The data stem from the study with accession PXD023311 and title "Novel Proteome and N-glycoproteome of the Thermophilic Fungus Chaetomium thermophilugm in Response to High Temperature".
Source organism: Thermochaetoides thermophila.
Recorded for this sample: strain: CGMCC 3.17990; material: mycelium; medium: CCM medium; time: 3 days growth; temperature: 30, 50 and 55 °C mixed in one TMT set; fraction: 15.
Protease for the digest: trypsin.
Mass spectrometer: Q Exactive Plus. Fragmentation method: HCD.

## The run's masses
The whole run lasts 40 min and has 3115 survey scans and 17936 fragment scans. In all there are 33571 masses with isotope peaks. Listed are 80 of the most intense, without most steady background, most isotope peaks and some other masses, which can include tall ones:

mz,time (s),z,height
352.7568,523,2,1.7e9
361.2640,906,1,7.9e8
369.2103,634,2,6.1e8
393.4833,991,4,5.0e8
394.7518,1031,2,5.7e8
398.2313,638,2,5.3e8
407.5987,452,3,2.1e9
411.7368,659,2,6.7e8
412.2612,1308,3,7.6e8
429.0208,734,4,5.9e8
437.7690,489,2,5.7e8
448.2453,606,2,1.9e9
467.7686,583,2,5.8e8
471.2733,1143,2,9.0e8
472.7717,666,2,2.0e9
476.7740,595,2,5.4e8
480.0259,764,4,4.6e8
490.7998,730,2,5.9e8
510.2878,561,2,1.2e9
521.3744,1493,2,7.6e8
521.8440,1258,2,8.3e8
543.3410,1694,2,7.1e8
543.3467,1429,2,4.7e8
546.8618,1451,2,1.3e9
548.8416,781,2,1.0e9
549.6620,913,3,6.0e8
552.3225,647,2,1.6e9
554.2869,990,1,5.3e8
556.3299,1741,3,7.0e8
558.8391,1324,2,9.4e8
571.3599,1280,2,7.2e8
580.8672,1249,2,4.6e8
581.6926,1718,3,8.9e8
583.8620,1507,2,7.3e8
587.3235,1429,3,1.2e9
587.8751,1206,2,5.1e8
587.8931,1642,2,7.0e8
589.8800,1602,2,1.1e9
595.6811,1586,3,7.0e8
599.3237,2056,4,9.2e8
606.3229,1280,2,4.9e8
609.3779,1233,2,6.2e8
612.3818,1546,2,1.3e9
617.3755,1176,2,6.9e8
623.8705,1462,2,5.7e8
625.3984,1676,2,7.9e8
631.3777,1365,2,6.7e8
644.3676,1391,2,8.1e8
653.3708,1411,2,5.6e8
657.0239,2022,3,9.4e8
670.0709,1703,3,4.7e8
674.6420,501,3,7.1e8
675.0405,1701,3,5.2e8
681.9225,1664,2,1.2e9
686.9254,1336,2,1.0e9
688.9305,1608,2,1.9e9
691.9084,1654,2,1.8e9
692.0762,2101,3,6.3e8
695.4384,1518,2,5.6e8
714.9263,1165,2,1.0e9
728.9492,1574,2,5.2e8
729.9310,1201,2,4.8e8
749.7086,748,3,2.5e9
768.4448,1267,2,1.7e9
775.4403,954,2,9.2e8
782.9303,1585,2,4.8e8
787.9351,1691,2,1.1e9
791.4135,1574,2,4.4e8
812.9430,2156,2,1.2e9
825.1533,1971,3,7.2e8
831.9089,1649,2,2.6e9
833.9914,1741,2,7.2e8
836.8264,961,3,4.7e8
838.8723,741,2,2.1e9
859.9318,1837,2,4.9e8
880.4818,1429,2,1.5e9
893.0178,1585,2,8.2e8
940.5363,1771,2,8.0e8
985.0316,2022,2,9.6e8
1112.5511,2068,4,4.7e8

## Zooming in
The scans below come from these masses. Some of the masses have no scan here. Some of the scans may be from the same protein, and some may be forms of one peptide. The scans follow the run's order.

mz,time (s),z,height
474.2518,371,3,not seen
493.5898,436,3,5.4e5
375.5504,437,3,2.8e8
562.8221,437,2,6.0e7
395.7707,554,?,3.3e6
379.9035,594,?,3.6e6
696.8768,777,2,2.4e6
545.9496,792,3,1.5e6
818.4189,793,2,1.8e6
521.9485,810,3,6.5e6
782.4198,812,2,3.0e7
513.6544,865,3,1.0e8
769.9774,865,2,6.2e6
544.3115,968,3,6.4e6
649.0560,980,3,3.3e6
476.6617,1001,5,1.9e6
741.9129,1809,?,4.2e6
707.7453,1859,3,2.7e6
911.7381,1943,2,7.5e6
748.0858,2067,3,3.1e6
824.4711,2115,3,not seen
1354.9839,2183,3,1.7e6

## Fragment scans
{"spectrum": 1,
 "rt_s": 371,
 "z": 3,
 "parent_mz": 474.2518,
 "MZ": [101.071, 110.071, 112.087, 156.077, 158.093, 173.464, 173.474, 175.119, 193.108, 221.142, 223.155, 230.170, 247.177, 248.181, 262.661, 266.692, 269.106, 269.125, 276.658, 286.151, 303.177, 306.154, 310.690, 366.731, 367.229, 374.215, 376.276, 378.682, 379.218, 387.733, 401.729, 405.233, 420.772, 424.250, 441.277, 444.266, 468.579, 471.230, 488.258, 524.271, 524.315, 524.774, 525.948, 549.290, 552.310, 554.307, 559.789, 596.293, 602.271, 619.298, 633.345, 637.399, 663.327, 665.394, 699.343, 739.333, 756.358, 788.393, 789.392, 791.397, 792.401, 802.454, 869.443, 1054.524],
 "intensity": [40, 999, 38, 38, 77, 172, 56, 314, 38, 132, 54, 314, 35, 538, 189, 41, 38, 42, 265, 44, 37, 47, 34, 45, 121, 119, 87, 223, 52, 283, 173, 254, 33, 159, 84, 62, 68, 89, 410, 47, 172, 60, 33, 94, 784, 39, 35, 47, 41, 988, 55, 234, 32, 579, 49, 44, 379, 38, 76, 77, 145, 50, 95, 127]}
Best candidate: [TMT6plex]-HGQLHMNAQR
Assignment confidence: 99%
Labelled peaks: [(101.071, "imm Q"), (110.071, "imm H"), (112.087, "imm R-NH3"), (158.093, "y(1)-NH3"), (175.119, "y(1)"), (230.170, "whole tag"), (269.106, "internal HM"), (276.658, "b(3)++"), (286.151, "y(2)-NH3"), (303.177, "y(2)"), (367.229, "b(1)"), (374.215, "y(3)"), (378.682, "y(6)++"), (401.729, "b(5)++"), (424.250, "b(2)"), (468.579, "precursor-NH3+++"), (471.230, "y(4)-NH3"), (488.258, "y(4)"), (524.271, "b(7)++"), (524.315, "a(3)"), (524.774, "b(7)++ 13C"), (552.310, "b(3)"), (559.789, "b(8)++"), (602.271, "y(5)-NH3"), (619.298, "y(5)"), (637.399, "a(4)"), (665.394, "b(4)"), (739.333, "y(6)-NH3"), (756.358, "y(6)"), (802.454, "b(5)"), (869.443, "y(7)"), (1054.524, "y(9)")]

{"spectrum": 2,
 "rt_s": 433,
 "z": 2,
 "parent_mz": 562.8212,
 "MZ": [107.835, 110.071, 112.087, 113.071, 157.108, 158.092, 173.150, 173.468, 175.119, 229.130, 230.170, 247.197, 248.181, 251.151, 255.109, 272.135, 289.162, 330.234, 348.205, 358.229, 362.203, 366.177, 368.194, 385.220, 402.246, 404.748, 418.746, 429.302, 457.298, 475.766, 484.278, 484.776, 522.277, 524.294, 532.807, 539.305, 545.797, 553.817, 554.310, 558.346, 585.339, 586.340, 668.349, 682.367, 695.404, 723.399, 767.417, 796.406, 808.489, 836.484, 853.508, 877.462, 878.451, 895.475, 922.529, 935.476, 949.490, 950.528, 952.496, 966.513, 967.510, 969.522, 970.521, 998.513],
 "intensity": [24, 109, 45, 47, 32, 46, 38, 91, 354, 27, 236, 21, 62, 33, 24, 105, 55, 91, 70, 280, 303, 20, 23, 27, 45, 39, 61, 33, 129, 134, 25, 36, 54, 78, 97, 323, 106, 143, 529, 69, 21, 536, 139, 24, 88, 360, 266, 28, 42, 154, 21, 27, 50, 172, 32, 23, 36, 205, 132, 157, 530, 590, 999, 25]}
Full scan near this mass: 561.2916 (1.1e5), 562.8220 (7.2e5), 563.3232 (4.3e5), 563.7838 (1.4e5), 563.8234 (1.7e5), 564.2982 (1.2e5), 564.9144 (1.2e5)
Best candidate: [TMT6plex]-QVEHLNR
Assignment confidence: 99%
Labelled peaks: [(110.071, "imm H"), (112.087, "imm R-NH3"), (157.108, "y(1)-H2O"), (158.092, "y(1)-NH3"), (175.119, "y(1)"), (230.170, "whole tag"), (251.151, "internal HL"), (272.135, "y(2)-NH3"), (289.162, "y(2)"), (330.234, "a(1)"), (358.229, "b(1)"), (362.203, "b(4)++"), (366.177, "internal VEH"), (385.220, "y(3)-NH3"), (402.246, "y(3)"), (418.746, "b(5)++"), (429.302, "a(2)"), (457.298, "b(2)"), (475.766, "b(6)++"), (522.277, "y(4)-NH3"), (539.305, "y(4)"), (553.817, "precursor-H2O++"), (554.310, "precursor-NH3++"), (558.346, "a(3)"), (586.340, "b(3)"), (668.349, "y(5)"), (695.404, "a(4)"), (723.399, "b(4)"), (767.417, "y(6)"), (808.489, "a(5)"), (836.484, "b(5)"), (922.529, "a(6)"), (950.528, "b(6)")]

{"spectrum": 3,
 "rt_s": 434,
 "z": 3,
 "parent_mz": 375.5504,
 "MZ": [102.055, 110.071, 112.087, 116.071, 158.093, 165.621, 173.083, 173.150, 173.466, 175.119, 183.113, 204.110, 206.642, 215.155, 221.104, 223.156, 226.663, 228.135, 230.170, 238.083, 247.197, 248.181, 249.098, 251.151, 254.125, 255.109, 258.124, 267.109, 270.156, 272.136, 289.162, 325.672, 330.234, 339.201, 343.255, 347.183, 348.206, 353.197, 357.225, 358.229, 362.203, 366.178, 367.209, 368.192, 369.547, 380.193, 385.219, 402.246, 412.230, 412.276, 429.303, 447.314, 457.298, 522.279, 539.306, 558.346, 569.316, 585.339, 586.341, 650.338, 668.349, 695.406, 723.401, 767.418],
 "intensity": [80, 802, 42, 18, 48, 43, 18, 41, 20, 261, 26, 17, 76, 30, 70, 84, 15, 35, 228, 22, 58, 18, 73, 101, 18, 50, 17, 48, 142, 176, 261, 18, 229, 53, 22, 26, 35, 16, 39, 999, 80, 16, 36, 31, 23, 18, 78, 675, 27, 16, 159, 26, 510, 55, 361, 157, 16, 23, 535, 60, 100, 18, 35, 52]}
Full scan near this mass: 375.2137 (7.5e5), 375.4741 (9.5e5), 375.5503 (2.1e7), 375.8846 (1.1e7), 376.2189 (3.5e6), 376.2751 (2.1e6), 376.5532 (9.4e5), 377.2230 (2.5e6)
Same neutral mass as scan 2, in a different charge state and at about the same time. Recurring here: that scan's b(4), b(4)++, y(1), y(2), y(3), y(4), y(5) and y(6).
Best candidate: [TMT6plex]-QVEHLNR
Assignment confidence: 99%
Labelled peaks: [(102.055, "imm E"), (110.071, "imm H"), (112.087, "imm R-NH3"), (158.093, "y(1)-NH3"), (175.119, "y(1)"), (223.156, "internal HL-CO"), (228.135, "internal LN"), (230.170, "whole tag"), (249.098, "internal EH-H2O"), (251.151, "internal HL"), (267.109, "internal EH"), (270.156, "y(4)++"), (272.136, "y(2)-NH3"), (289.162, "y(2)"), (325.672, "y(5)-H2O++"), (330.234, "a(1)"), (353.197, "b(4)-H2O++"), (358.229, "b(1)"), (362.203, "b(4)++"), (366.178, "internal VEH"), (369.547, "precursor-H2O+++"), (380.193, "internal EHL"), (385.219, "y(3)-NH3"), (402.246, "y(3)"), (429.303, "a(2)"), (457.298, "b(2)"), (522.279, "y(4)-NH3"), (539.306, "y(4)"), (558.346, "a(3)"), (569.316, "b(3)-NH3"), (586.341, "b(3)"), (650.338, "y(5)-H2O"), (668.349, "y(5)"), (695.406, "a(4)"), (723.401, "b(4)"), (767.418, "y(6)")]

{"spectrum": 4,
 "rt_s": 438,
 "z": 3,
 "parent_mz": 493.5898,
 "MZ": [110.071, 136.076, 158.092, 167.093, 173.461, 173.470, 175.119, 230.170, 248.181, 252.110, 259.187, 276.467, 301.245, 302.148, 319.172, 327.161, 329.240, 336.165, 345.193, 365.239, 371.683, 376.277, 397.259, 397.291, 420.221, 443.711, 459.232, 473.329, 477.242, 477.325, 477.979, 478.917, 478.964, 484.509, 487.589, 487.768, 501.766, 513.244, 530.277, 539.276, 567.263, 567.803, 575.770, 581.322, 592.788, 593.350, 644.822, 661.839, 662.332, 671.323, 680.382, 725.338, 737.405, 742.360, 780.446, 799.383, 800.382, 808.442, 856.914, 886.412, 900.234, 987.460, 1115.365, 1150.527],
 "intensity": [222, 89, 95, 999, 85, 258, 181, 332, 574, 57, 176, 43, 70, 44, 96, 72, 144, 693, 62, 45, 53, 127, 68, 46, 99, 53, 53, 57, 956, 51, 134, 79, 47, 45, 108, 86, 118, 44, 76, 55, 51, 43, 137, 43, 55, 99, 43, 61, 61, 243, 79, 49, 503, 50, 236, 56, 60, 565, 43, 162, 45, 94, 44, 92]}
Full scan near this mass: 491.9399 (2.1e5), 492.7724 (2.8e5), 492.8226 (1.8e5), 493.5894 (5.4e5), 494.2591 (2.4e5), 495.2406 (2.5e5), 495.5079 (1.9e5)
Best candidate: [TMT6plex]-VYTSGAH[Carbamidomethyl]GTSGR
Assignment confidence: 90%
Labelled peaks: [(110.071, "imm H"), (136.076, "imm Y"), (158.092, "y(1)-NH3"), (175.119, "y(1)"), (230.170, "whole tag"), (252.110, "internal H[Carbamidomethyl]G"), (301.245, "a(1)"), (302.148, "y(3)-NH3"), (319.172, "y(3)"), (327.161, "y(6)-H2O++"), (329.240, "b(1)"), (336.165, "y(6)++"), (371.683, "y(7)++"), (420.221, "y(4)"), (443.711, "y(9)++"), (459.232, "y(5)-H2O"), (477.242, "y(5)"), (487.589, "precursor-H2O+++"), (501.766, "b(7)++"), (530.277, "b(8)++"), (575.770, "y(11)++"), (593.350, "b(3)"), (671.323, "y(6)"), (680.382, "b(4)"), (725.338, "y(7)-NH3"), (737.405, "b(5)"), (742.360, "y(7)"), (780.446, "a(6)"), (799.383, "y(8)"), (808.442, "b(6)"), (886.412, "y(9)"), (987.460, "y(10)"), (1150.527, "y(11)")]

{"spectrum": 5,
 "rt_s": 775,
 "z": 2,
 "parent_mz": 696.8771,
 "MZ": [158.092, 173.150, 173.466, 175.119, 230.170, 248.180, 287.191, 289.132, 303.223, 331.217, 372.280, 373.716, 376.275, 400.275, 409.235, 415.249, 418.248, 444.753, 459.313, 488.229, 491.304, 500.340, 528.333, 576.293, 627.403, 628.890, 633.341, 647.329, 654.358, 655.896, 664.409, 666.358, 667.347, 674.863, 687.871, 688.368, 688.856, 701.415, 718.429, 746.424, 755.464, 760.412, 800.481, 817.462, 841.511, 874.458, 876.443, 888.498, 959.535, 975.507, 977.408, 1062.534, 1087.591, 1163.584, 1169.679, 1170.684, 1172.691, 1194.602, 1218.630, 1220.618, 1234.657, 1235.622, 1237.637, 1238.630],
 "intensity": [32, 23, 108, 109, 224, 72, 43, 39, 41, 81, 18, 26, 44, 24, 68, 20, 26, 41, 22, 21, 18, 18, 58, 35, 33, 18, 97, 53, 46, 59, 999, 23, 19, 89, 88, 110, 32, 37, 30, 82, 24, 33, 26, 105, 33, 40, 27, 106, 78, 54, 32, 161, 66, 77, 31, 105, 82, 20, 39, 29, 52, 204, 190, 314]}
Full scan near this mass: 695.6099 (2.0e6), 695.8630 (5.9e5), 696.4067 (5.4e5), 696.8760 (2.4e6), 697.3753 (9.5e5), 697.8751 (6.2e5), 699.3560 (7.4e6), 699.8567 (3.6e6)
Best candidate: [TMT6plex]-TSTNIAAAQMR
Assignment confidence: 99%
Labelled peaks: [(158.092, "y(1)-NH3"), (175.119, "y(1)"), (230.170, "whole tag"), (289.132, "y(2)-NH3"), (303.223, "a(1)"), (331.217, "b(1)"), (418.248, "b(2)"), (488.229, "y(4)-NH3"), (491.304, "a(3)"), (576.293, "y(5)"), (633.341, "b(4)"), (647.329, "y(6)"), (687.871, "precursor-H2O++"), (688.368, "precursor-NH3++"), (718.429, "a(5)"), (746.424, "b(5)"), (760.412, "y(7)"), (817.462, "b(6)"), (874.458, "y(8)"), (888.498, "b(7)"), (959.535, "b(8)"), (975.507, "y(9)"), (1062.534, "y(10)"), (1087.591, "b(9)"), (1218.630, "b(10)")]

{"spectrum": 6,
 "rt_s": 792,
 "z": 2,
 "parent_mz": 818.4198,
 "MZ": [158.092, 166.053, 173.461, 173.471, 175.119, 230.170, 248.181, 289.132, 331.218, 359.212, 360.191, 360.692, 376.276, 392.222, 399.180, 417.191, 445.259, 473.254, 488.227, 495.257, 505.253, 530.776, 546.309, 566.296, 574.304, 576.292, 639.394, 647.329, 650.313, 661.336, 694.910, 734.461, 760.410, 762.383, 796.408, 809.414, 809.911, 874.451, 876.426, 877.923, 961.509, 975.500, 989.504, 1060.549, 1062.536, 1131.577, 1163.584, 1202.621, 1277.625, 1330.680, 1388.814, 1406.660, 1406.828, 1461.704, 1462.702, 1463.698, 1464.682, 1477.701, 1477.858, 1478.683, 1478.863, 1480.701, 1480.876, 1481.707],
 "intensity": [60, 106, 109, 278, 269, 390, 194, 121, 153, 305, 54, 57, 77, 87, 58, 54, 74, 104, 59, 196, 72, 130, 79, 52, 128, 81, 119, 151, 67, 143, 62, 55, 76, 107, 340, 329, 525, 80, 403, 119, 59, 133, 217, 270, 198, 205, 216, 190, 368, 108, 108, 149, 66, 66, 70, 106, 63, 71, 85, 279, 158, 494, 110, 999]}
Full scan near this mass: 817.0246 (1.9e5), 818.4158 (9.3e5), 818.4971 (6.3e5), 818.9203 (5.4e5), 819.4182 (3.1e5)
Compared with scan 5, this peptide measures about 243.09 Da heavier. Shared peaks include scan 5's y(1), y(5), y(6), y(7), y(8), y(9) and y(10). Shifted by that mass: that scan's b(1) to 574.304 (b(3) here), b(2) to 661.336 (b(4) here), b(4) to 876.426 (b(6) here), b(5) to 989.504 (b(7) here), b(6) to 1060.549 (b(8) here).
Best candidate: [TMT6plex]-ENTSTNIAAAQMR
Assignment confidence: 99%
Labelled peaks: [(158.092, "y(1)-NH3"), (175.119, "y(1)"), (230.170, "whole tag"), (289.132, "y(2)-NH3"), (331.218, "a(1)"), (359.212, "b(1)"), (417.191, "y(3)-NH3"), (445.259, "a(2)"), (473.254, "b(2)"), (488.227, "y(4)-NH3"), (505.253, "y(4)"), (546.309, "a(3)"), (574.304, "b(3)"), (576.292, "y(5)"), (647.329, "y(6)"), (661.336, "b(4)"), (760.410, "y(7)"), (762.383, "b(5)"), (809.414, "precursor-H2O++"), (809.911, "precursor-NH3++"), (874.451, "y(8)"), (876.426, "b(6)"), (961.509, "a(7)"), (975.500, "y(9)"), (989.504, "b(7)"), (1060.549, "b(8)"), (1062.536, "y(10)"), (1131.577, "b(9)"), (1163.584, "y(11)"), (1202.621, "b(10)"), (1277.625, "y(12)"), (1330.680, "b(11)")]

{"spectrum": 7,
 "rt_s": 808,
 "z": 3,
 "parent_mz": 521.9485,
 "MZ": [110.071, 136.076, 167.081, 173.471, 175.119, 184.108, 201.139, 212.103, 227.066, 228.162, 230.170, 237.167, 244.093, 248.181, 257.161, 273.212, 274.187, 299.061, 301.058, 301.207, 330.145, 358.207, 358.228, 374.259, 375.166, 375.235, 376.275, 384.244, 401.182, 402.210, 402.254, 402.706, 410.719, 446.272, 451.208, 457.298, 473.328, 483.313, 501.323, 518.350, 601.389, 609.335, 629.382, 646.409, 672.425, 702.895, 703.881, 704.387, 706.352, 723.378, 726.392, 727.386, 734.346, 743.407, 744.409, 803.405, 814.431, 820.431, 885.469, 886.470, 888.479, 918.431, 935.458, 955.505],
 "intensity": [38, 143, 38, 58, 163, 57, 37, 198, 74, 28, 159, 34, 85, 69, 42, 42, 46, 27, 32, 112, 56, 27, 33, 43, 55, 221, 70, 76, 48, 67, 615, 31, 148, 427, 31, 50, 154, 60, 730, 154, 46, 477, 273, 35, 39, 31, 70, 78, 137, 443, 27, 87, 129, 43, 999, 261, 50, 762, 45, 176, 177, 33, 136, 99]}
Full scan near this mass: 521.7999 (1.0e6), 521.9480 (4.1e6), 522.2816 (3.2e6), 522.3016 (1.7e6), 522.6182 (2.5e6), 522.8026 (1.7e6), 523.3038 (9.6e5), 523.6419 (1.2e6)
Best candidate: [TMT6plex]-ATVQDPNYATVR
Assignment confidence: 99%
Labelled peaks: [(136.076, "imm Y"), (175.119, "y(1)"), (184.108, "internal PN-CO"), (212.103, "internal PN"), (230.170, "whole tag"), (244.093, "internal QD"), (257.161, "y(2)-NH3"), (273.212, "a(1)"), (274.187, "y(2)"), (301.207, "b(1)"), (358.207, "y(3)-NH3"), (374.259, "a(2)"), (375.166, "internal PNY"), (375.235, "y(3)"), (384.244, "b(2)-H2O"), (402.210, "y(7)-NH3++"), (402.254, "b(2)"), (410.719, "y(7)++"), (446.272, "y(4)"), (473.328, "a(3)"), (483.313, "b(3)-H2O"), (501.323, "b(3)"), (601.389, "a(4)"), (609.335, "y(5)"), (629.382, "b(4)"), (706.352, "y(6)-NH3"), (723.378, "y(6)"), (726.392, "b(5)-H2O"), (727.386, "b(5)-NH3"), (744.409, "b(5)"), (803.405, "y(7)-NH3"), (820.431, "y(7)"), (918.431, "y(8)-NH3"), (935.458, "y(8)"), (955.505, "b(7)")]

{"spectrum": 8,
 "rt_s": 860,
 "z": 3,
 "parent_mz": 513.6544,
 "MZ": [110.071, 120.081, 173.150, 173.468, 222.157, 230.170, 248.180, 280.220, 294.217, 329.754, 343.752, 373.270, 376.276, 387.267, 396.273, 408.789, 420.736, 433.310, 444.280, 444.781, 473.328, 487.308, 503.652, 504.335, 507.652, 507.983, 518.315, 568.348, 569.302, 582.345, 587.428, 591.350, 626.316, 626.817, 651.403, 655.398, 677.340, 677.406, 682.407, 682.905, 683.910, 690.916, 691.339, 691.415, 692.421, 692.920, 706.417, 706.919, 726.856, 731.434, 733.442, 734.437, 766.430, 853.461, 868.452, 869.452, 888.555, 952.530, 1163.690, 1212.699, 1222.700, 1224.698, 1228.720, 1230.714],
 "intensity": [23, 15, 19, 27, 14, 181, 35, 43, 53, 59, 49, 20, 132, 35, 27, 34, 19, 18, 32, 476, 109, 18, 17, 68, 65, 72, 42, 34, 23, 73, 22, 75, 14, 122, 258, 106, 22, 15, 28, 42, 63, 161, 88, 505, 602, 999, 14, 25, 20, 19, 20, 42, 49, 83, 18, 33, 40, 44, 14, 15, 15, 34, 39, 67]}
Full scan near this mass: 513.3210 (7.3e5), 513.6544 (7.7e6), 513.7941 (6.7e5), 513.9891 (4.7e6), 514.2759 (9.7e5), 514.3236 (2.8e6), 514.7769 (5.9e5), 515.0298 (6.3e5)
Best candidate: [TMT6plex]-K[TMT6plex]VSDFQK[TMT6plex]
Assignment confidence: 99%
Labelled peaks: [(120.081, "imm F"), (230.170, "whole tag"), (294.217, "b(1)++"), (343.752, "b(2)++"), (376.276, "y(1)"), (387.267, "b(3)++"), (444.781, "b(4)++"), (487.308, "y(2)-NH3"), (504.335, "y(2)"), (507.652, "precursor-H2O+++"), (507.983, "precursor-NH3+++"), (518.315, "b(5)++"), (582.345, "b(6)++"), (587.428, "b(1)"), (651.403, "y(3)"), (766.430, "y(4)"), (853.461, "y(5)"), (888.555, "b(4)"), (952.530, "y(6)"), (1163.690, "b(6)")]

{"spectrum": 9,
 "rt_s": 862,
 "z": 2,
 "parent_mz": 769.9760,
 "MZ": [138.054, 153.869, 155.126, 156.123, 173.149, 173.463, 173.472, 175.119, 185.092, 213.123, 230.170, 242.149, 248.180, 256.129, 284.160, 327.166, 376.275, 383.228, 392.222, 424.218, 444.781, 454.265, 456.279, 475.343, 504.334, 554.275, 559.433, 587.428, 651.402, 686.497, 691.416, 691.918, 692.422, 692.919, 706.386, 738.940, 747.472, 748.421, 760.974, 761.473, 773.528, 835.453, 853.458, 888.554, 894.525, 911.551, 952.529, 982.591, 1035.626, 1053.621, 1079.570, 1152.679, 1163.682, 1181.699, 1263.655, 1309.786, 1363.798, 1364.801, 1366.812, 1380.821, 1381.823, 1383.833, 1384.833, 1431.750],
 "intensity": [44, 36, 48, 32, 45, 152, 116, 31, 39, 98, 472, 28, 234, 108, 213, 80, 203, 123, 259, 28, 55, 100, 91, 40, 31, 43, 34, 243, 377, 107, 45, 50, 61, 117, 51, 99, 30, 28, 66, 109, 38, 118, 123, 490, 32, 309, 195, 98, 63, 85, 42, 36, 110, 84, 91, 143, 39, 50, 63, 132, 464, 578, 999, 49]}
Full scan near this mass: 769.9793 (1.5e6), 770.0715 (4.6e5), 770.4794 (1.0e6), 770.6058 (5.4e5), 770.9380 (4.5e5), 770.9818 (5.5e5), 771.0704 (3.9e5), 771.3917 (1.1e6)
Same neutral mass as scan 8, at another charge and at about the same time. The peaks in common include scan 8's b(4), b(4)++, b(6), y(1), y(2), y(3), y(5) and y(6).
Best candidate: [TMT6plex]-K[TMT6plex]VSDFQK[TMT6plex]
Assignment confidence: 99%
Labelled peaks: [(230.170, "whole tag"), (376.275, "y(1)"), (444.781, "b(4)++"), (504.334, "y(2)"), (559.433, "a(1)"), (587.428, "b(1)"), (651.402, "y(3)"), (686.497, "b(2)"), (748.421, "y(4)-H2O"), (760.974, "precursor-H2O++"), (761.473, "precursor-H2O++ 13C"), (773.528, "b(3)"), (835.453, "y(5)-H2O"), (853.458, "y(5)"), (888.554, "b(4)"), (952.529, "y(6)"), (1035.626, "b(5)"), (1163.682, "b(6)")]

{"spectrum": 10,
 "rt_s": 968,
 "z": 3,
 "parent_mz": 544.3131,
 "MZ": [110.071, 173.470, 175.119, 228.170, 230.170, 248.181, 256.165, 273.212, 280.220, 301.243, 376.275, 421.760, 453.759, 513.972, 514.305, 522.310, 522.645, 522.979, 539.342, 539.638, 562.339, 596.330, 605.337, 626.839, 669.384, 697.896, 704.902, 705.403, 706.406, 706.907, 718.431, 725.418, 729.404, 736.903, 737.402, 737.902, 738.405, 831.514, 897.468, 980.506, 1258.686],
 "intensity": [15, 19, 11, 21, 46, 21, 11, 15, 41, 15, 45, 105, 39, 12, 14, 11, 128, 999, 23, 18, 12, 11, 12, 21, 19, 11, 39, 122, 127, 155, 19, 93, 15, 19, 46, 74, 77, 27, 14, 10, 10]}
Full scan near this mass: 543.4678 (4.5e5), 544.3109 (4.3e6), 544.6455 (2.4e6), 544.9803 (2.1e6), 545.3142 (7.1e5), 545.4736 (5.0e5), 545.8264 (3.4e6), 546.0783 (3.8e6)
Best candidate: [TMT6plex]-K[TMT6plex]M[Oxidation]GDWYK[TMT6plex]
Assignment confidence: 90%
Labelled peaks: [(230.170, "whole tag"), (376.275, "y(1)"), (453.759, "b(4)++"), (522.310, "y(2)-NH3"), (522.979, "precursor-CH4SO+++"), (539.342, "y(2)"), (725.418, "y(3)"), (897.468, "y(5)"), (980.506, "y(6)-CH4SO")]

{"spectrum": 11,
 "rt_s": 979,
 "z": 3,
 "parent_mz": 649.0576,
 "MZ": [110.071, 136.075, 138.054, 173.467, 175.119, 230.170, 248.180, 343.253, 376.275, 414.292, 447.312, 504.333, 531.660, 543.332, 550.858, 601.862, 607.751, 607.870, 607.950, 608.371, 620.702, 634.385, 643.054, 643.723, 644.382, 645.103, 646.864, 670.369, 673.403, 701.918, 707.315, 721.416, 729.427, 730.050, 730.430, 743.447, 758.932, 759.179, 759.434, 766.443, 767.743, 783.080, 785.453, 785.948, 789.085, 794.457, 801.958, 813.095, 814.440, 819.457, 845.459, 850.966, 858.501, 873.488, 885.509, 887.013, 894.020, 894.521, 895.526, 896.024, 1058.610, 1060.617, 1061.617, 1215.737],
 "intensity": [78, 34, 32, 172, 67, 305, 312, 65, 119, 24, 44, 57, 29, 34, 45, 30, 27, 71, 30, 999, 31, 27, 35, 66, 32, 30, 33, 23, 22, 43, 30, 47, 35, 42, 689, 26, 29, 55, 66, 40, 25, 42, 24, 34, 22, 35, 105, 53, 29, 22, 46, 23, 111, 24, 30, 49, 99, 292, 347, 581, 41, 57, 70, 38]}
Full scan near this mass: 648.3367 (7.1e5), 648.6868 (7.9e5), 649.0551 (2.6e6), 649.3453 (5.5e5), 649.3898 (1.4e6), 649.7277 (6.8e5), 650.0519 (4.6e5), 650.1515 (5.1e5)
Best candidate: [TMT6plex]-LAETVK[TMT6plex]DPEQK[TMT6plex]
Assignment confidence: 99%
Labelled peaks: [(230.170, "whole tag"), (343.253, "b(1)"), (376.275, "y(1)"), (414.292, "b(2)"), (504.333, "y(2)"), (543.332, "b(3)"), (550.858, "b(6)++"), (601.862, "y(6)++"), (608.371, "b(7)++"), (643.054, "precursor-H2O+++"), (644.382, "b(4)"), (673.403, "internal TVK[TMT6plex]D"), (701.918, "y(8)++"), (721.416, "b(9)++"), (730.430, "y(4)"), (743.447, "b(5)"), (766.443, "y(9)++"), (785.453, "b(10)++"), (785.948, "b(10)++ 13C"), (801.958, "y(10)++"), (845.459, "y(5)"), (1215.737, "b(7)")]

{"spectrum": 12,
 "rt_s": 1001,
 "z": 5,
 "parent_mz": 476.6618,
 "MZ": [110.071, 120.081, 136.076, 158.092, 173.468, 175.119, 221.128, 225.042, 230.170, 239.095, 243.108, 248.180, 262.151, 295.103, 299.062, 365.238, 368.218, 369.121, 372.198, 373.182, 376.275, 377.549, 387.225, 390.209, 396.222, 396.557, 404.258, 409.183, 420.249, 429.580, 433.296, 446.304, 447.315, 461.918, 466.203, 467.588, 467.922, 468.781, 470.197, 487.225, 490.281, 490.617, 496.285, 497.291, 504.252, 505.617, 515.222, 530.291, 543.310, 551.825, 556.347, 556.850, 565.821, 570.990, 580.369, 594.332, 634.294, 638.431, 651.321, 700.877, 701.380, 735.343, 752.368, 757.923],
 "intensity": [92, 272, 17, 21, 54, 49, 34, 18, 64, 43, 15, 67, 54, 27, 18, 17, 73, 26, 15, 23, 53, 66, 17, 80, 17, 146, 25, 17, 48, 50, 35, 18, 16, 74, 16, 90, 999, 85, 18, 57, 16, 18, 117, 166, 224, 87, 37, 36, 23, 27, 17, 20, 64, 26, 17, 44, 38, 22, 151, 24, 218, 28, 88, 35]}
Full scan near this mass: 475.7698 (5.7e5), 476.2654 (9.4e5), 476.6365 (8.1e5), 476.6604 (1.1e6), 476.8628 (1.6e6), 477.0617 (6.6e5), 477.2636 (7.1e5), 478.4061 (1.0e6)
Best candidate: [TMT6plex]-K[TMT6plex]YE[Carbamidomethyl]GHGVDILTFNQSR
Assignment confidence: 50%
Other candidates: [TMT6plex]-K[TMT6plex]YEGH[Carbamidomethyl]GVDILTFNQSR, probability 20%
Labelled peaks (first sequence): [(110.071, "imm H"), (120.081, "imm F"), (136.076, "imm Y"), (158.092, "y(1)-NH3"), (175.119, "y(1)"), (230.170, "whole tag"), (243.108, "internal NQ"), (262.151, "y(2)"), (372.198, "y(3)-H2O"), (373.182, "y(3)-NH3"), (377.549, "b(5)+++"), (390.209, "y(3)"), (396.557, "b(6)+++"), (409.183, "internal HGVD"), (429.580, "b(7)+++"), (467.922, "b(8)+++"), (468.781, "b(3)++"), (487.225, "y(4)-NH3"), (497.291, "b(4)++"), (504.252, "y(4)"), (505.617, "b(9)+++"), (543.310, "b(10)+++"), (565.821, "b(5)++"), (594.332, "b(6)++"), (634.294, "y(5)-NH3"), (651.321, "y(5)"), (701.380, "b(8)++"), (735.343, "y(6)-NH3"), (752.368, "y(6)"), (757.923, "b(9)++")]

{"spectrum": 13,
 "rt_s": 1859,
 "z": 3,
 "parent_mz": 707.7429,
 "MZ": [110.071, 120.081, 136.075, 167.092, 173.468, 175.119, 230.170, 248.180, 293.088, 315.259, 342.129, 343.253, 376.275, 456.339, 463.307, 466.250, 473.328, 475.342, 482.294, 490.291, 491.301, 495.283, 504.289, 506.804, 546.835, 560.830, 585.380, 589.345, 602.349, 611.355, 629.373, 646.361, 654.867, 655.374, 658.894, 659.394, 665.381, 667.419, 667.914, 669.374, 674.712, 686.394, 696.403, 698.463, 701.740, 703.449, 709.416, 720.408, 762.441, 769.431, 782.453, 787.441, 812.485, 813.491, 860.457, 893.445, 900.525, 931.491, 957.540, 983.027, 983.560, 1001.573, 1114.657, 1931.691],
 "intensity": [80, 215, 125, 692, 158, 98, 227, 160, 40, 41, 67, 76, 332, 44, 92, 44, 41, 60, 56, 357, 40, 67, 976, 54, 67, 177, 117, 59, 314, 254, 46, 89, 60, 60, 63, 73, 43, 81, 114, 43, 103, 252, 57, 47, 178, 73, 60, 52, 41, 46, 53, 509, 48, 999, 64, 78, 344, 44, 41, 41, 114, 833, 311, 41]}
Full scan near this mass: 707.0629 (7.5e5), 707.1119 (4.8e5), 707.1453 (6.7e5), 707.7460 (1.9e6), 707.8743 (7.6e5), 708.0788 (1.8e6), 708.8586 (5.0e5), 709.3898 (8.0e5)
Best candidate: [TMT6plex]-IIELDH[Carbamidomethyl]LTITGAVNLGR
Assignment confidence: 90%
Labelled peaks: [(110.071, "imm H"), (175.119, "y(1)"), (230.170, "whole tag"), (315.259, "a(1)"), (343.253, "b(1)"), (456.339, "b(2)"), (495.283, "b(6)-H2O++"), (504.289, "b(6)++"), (560.830, "b(7)++"), (585.380, "b(3)"), (602.349, "b(8)-H2O++"), (611.355, "b(8)++"), (629.373, "y(6)"), (646.361, "y(12)-NH3++"), (654.867, "y(12)++"), (655.374, "y(12)++ 13C"), (658.894, "b(9)-H2O++"), (659.394, "b(9)-H2O++ 13C"), (686.394, "y(7)"), (698.463, "b(4)"), (701.740, "precursor-H2O+++"), (709.416, "b(10)-H2O++"), (769.431, "y(8)-H2O"), (782.453, "b(12)++"), (787.441, "y(8)"), (813.491, "b(5)"), (900.525, "y(9)"), (983.560, "y(10)-H2O"), (1001.573, "y(10)"), (1114.657, "y(11)")]

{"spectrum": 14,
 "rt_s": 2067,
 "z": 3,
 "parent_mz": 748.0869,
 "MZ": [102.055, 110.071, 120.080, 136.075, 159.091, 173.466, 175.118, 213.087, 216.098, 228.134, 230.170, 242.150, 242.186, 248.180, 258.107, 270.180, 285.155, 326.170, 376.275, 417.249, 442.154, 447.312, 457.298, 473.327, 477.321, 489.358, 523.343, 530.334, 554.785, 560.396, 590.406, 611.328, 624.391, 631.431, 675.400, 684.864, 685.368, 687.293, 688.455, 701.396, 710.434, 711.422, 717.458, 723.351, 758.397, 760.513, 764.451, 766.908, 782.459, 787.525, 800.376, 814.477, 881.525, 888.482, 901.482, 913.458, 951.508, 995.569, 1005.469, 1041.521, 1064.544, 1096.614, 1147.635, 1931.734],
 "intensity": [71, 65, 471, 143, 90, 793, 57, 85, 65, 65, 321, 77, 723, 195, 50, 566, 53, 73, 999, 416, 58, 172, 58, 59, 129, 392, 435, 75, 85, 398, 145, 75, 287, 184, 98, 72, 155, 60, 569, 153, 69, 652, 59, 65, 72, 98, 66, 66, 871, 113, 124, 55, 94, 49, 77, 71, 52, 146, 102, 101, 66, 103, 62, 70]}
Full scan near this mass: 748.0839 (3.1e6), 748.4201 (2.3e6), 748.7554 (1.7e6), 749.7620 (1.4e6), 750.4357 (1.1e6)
Best candidate: AGESDINILQLETAVGAAIK[TMT6plex]
Assignment confidence: 99%
Labelled peaks: [(102.055, "imm E"), (228.134, "internal AVG"), (230.170, "whole tag"), (258.107, "b(3)"), (376.275, "y(1)"), (442.154, "b(5)-H2O"), (489.358, "y(2)"), (560.396, "y(3)"), (631.431, "y(4)"), (687.293, "b(7)"), (688.455, "y(5)"), (787.525, "y(6)"), (800.376, "b(8)"), (913.458, "b(9)"), (1041.521, "b(10)")]

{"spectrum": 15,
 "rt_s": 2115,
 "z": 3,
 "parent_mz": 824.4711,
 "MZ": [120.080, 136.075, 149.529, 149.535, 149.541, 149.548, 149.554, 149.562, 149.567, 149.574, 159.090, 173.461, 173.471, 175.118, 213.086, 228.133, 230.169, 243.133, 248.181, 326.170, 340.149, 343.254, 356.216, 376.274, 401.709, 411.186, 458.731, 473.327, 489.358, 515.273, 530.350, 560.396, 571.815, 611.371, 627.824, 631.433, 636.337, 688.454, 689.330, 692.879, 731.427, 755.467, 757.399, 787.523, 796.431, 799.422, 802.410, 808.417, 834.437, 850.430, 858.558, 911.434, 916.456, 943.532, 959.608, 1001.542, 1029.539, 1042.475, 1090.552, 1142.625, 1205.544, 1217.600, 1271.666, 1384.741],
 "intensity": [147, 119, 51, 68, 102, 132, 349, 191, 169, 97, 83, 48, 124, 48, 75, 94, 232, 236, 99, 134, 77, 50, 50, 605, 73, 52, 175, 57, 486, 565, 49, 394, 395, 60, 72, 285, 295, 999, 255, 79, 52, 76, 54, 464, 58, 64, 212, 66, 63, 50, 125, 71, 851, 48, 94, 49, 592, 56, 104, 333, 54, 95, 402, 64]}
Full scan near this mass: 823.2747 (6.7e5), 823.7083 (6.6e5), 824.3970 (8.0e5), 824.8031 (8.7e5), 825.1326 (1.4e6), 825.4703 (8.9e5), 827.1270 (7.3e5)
Against scan 14, this peptide measures about 229.15 Da heavier. Recurring here: that scan's y(1), y(2), y(3), y(4), y(5) and y(6). Shifted by that mass: that scan's b(7) to 916.456, b(8) to 1029.539, b(9) to 1142.625.
Best candidate: [TMT6plex]-AGESDINILQLETAVGAAIK[TMT6plex]
Assignment confidence: 99%
Labelled peaks: [(228.133, "internal IN"), (230.169, "whole tag"), (243.133, "internal LE"), (376.274, "y(1)"), (489.358, "y(2)"), (560.396, "y(3)"), (631.433, "y(4)"), (688.454, "y(5)"), (689.330, "b(5)"), (787.523, "y(6)"), (802.410, "b(6)"), (858.558, "y(7)"), (916.456, "b(7)"), (959.608, "y(8)"), (1001.542, "a(8)"), (1029.539, "b(8)"), (1142.625, "b(9)")]

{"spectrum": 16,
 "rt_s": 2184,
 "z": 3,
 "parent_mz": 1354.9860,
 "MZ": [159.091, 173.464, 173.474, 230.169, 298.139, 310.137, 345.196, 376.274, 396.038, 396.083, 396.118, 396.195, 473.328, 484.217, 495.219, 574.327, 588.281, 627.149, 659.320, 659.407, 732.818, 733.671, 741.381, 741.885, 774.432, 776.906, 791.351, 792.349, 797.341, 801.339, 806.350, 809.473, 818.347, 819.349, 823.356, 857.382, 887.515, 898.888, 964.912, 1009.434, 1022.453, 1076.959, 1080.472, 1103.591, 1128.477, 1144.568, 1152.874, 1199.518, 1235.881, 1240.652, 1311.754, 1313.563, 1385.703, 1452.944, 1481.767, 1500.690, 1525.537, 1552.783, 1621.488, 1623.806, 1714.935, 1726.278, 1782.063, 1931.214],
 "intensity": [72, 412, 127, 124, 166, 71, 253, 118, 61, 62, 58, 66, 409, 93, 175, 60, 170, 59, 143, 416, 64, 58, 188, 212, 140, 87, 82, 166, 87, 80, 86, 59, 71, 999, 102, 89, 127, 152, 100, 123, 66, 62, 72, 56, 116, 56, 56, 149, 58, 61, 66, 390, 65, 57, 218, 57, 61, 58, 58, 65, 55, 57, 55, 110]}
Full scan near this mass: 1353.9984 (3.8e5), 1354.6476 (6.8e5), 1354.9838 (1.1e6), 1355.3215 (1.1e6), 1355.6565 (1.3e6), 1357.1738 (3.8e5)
Best candidate: [TMT6plex]-N[Deamidated]GADAC[Carbamidomethyl]PPDANPAEWMLEVIGAAPGSHTDIDWPK[TMT6plex] with an M+1 precursor
Assignment confidence: 90%
Labelled peaks: [(159.091, "imm W"), (230.169, "whole tag"), (298.139, "internal PAE"), (310.137, "internal PPD"), (345.196, "b(1)"), (376.274, "y(1)"), (473.328, "y(2)"), (484.217, "internal PAEW"), (495.219, "internal PPDAN"), (588.281, "b(4)"), (659.320, "b(5)"), (659.407, "y(3)"), (741.381, "y(11)++"), (741.885, "y(11)++ 13C"), (774.432, "y(4)"), (776.906, "y(12)++"), (791.351, "a(6)"), (792.349, "a(6) 13C"), (801.339, "b(6)-H2O"), (819.349, "b(6)"), (887.515, "y(5)"), (1103.591, "y(7)"), (1128.477, "b(9)"), (1199.518, "b(10)"), (1240.652, "y(8)"), (1313.563, "b(11)"), (1481.767, "y(11)"), (1552.783, "y(12)")]

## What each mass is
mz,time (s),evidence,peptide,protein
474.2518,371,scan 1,[TMT6plex]-HGQLHMNAQR,UTP--glucose-1-phosphate uridylyltransferase (G0SBJ0)
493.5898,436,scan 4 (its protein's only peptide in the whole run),[TMT6plex]-VYTSGAH[Carbamidomethyl]GTSGR,Heterokaryon incompatibility protein HET-C-like protein (G0RYJ7) (rests on one peptide)
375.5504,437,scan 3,[TMT6plex]-QVEHLNR,UTP--glucose-1-phosphate uridylyltransferase (G0SBJ0)
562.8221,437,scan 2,[TMT6plex]-QVEHLNR,UTP--glucose-1-phosphate uridylyltransferase (G0SBJ0)
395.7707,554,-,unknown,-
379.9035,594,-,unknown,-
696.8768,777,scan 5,[TMT6plex]-TSTNIAAAQMR,UTP--glucose-1-phosphate uridylyltransferase (G0SBJ0)
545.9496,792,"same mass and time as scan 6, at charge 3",[TMT6plex]-ENTSTNIAAAQMR,UTP--glucose-1-phosphate uridylyltransferase (G0SBJ0)
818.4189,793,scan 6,[TMT6plex]-ENTSTNIAAAQMR,UTP--glucose-1-phosphate uridylyltransferase (G0SBJ0)
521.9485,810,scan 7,[TMT6plex]-ATVQDPNYATVR,"NADH dehydrogenase [ubiquinone] flavoprotein 1, mitochondrial (G0SA46)"
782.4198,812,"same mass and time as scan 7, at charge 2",[TMT6plex]-ATVQDPNYATVR,"NADH dehydrogenase [ubiquinone] flavoprotein 1, mitochondrial (G0SA46)"
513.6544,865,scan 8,[TMT6plex]-K[TMT6plex]VSDFQK[TMT6plex],UTP--glucose-1-phosphate uridylyltransferase (G0SBJ0)
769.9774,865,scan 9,[TMT6plex]-K[TMT6plex]VSDFQK[TMT6plex],UTP--glucose-1-phosphate uridylyltransferase (G0SBJ0)
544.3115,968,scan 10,[TMT6plex]-K[TMT6plex]M[Oxidation]GDWYK[TMT6plex],"NADH dehydrogenase [ubiquinone] flavoprotein 1, mitochondrial (G0SA46)"
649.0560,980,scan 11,[TMT6plex]-LAETVK[TMT6plex]DPEQK[TMT6plex],UTP--glucose-1-phosphate uridylyltransferase (G0SBJ0)
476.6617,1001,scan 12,[TMT6plex]-K[TMT6plex]YE[Carbamidomethyl]GHGVDILTFNQSR (uncertain),"UTP--glucose-1-phosphate uridylyltransferase (G0SBJ0), if the peptide is right"
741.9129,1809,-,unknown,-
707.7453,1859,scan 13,[TMT6plex]-IIELDH[Carbamidomethyl]LTITGAVNLGR,UTP--glucose-1-phosphate uridylyltransferase (G0SBJ0)
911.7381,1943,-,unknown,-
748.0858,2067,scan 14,AGESDINILQLETAVGAAIK[TMT6plex],UTP--glucose-1-phosphate uridylyltransferase (G0SBJ0)
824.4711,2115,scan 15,[TMT6plex]-AGESDINILQLETAVGAAIK[TMT6plex],UTP--glucose-1-phosphate uridylyltransferase (G0SBJ0)
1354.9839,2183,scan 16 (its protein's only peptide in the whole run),[TMT6plex]-N[Deamidated]GADAC[Carbamidomethyl]PPDANPAEWMLEVIGAAPGSHTDIDWPK[TMT6plex] with an M+1 precursor,Putative ATP-binding cassette (ABC) transporter protein (G0S9N5) (rests on one peptide)

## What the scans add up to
- Scans 1, 2, 3, 5, 6, 8, 9, 11, 13, 14 and 15: 8 peptides of UTP--glucose-1-phosphate uridylyltransferase (CTHT_0053750, G0SBJ0, Chaetomium thermophilum). These scans cover residues 118-130, 136-146, 241-247, 453-472, 508-517, 532-538 and 546-562 of its 602 residues. Scan 12 may belong here too.
- Scans 7 and 10: 2 peptides of NADH dehydrogenase [ubiquinone] flavoprotein 1, mitochondrial (CTHT_0040970, G0SA46, Chaetomium thermophilum). These scans cover residues 42-53 and 81-87 of its 507 residues.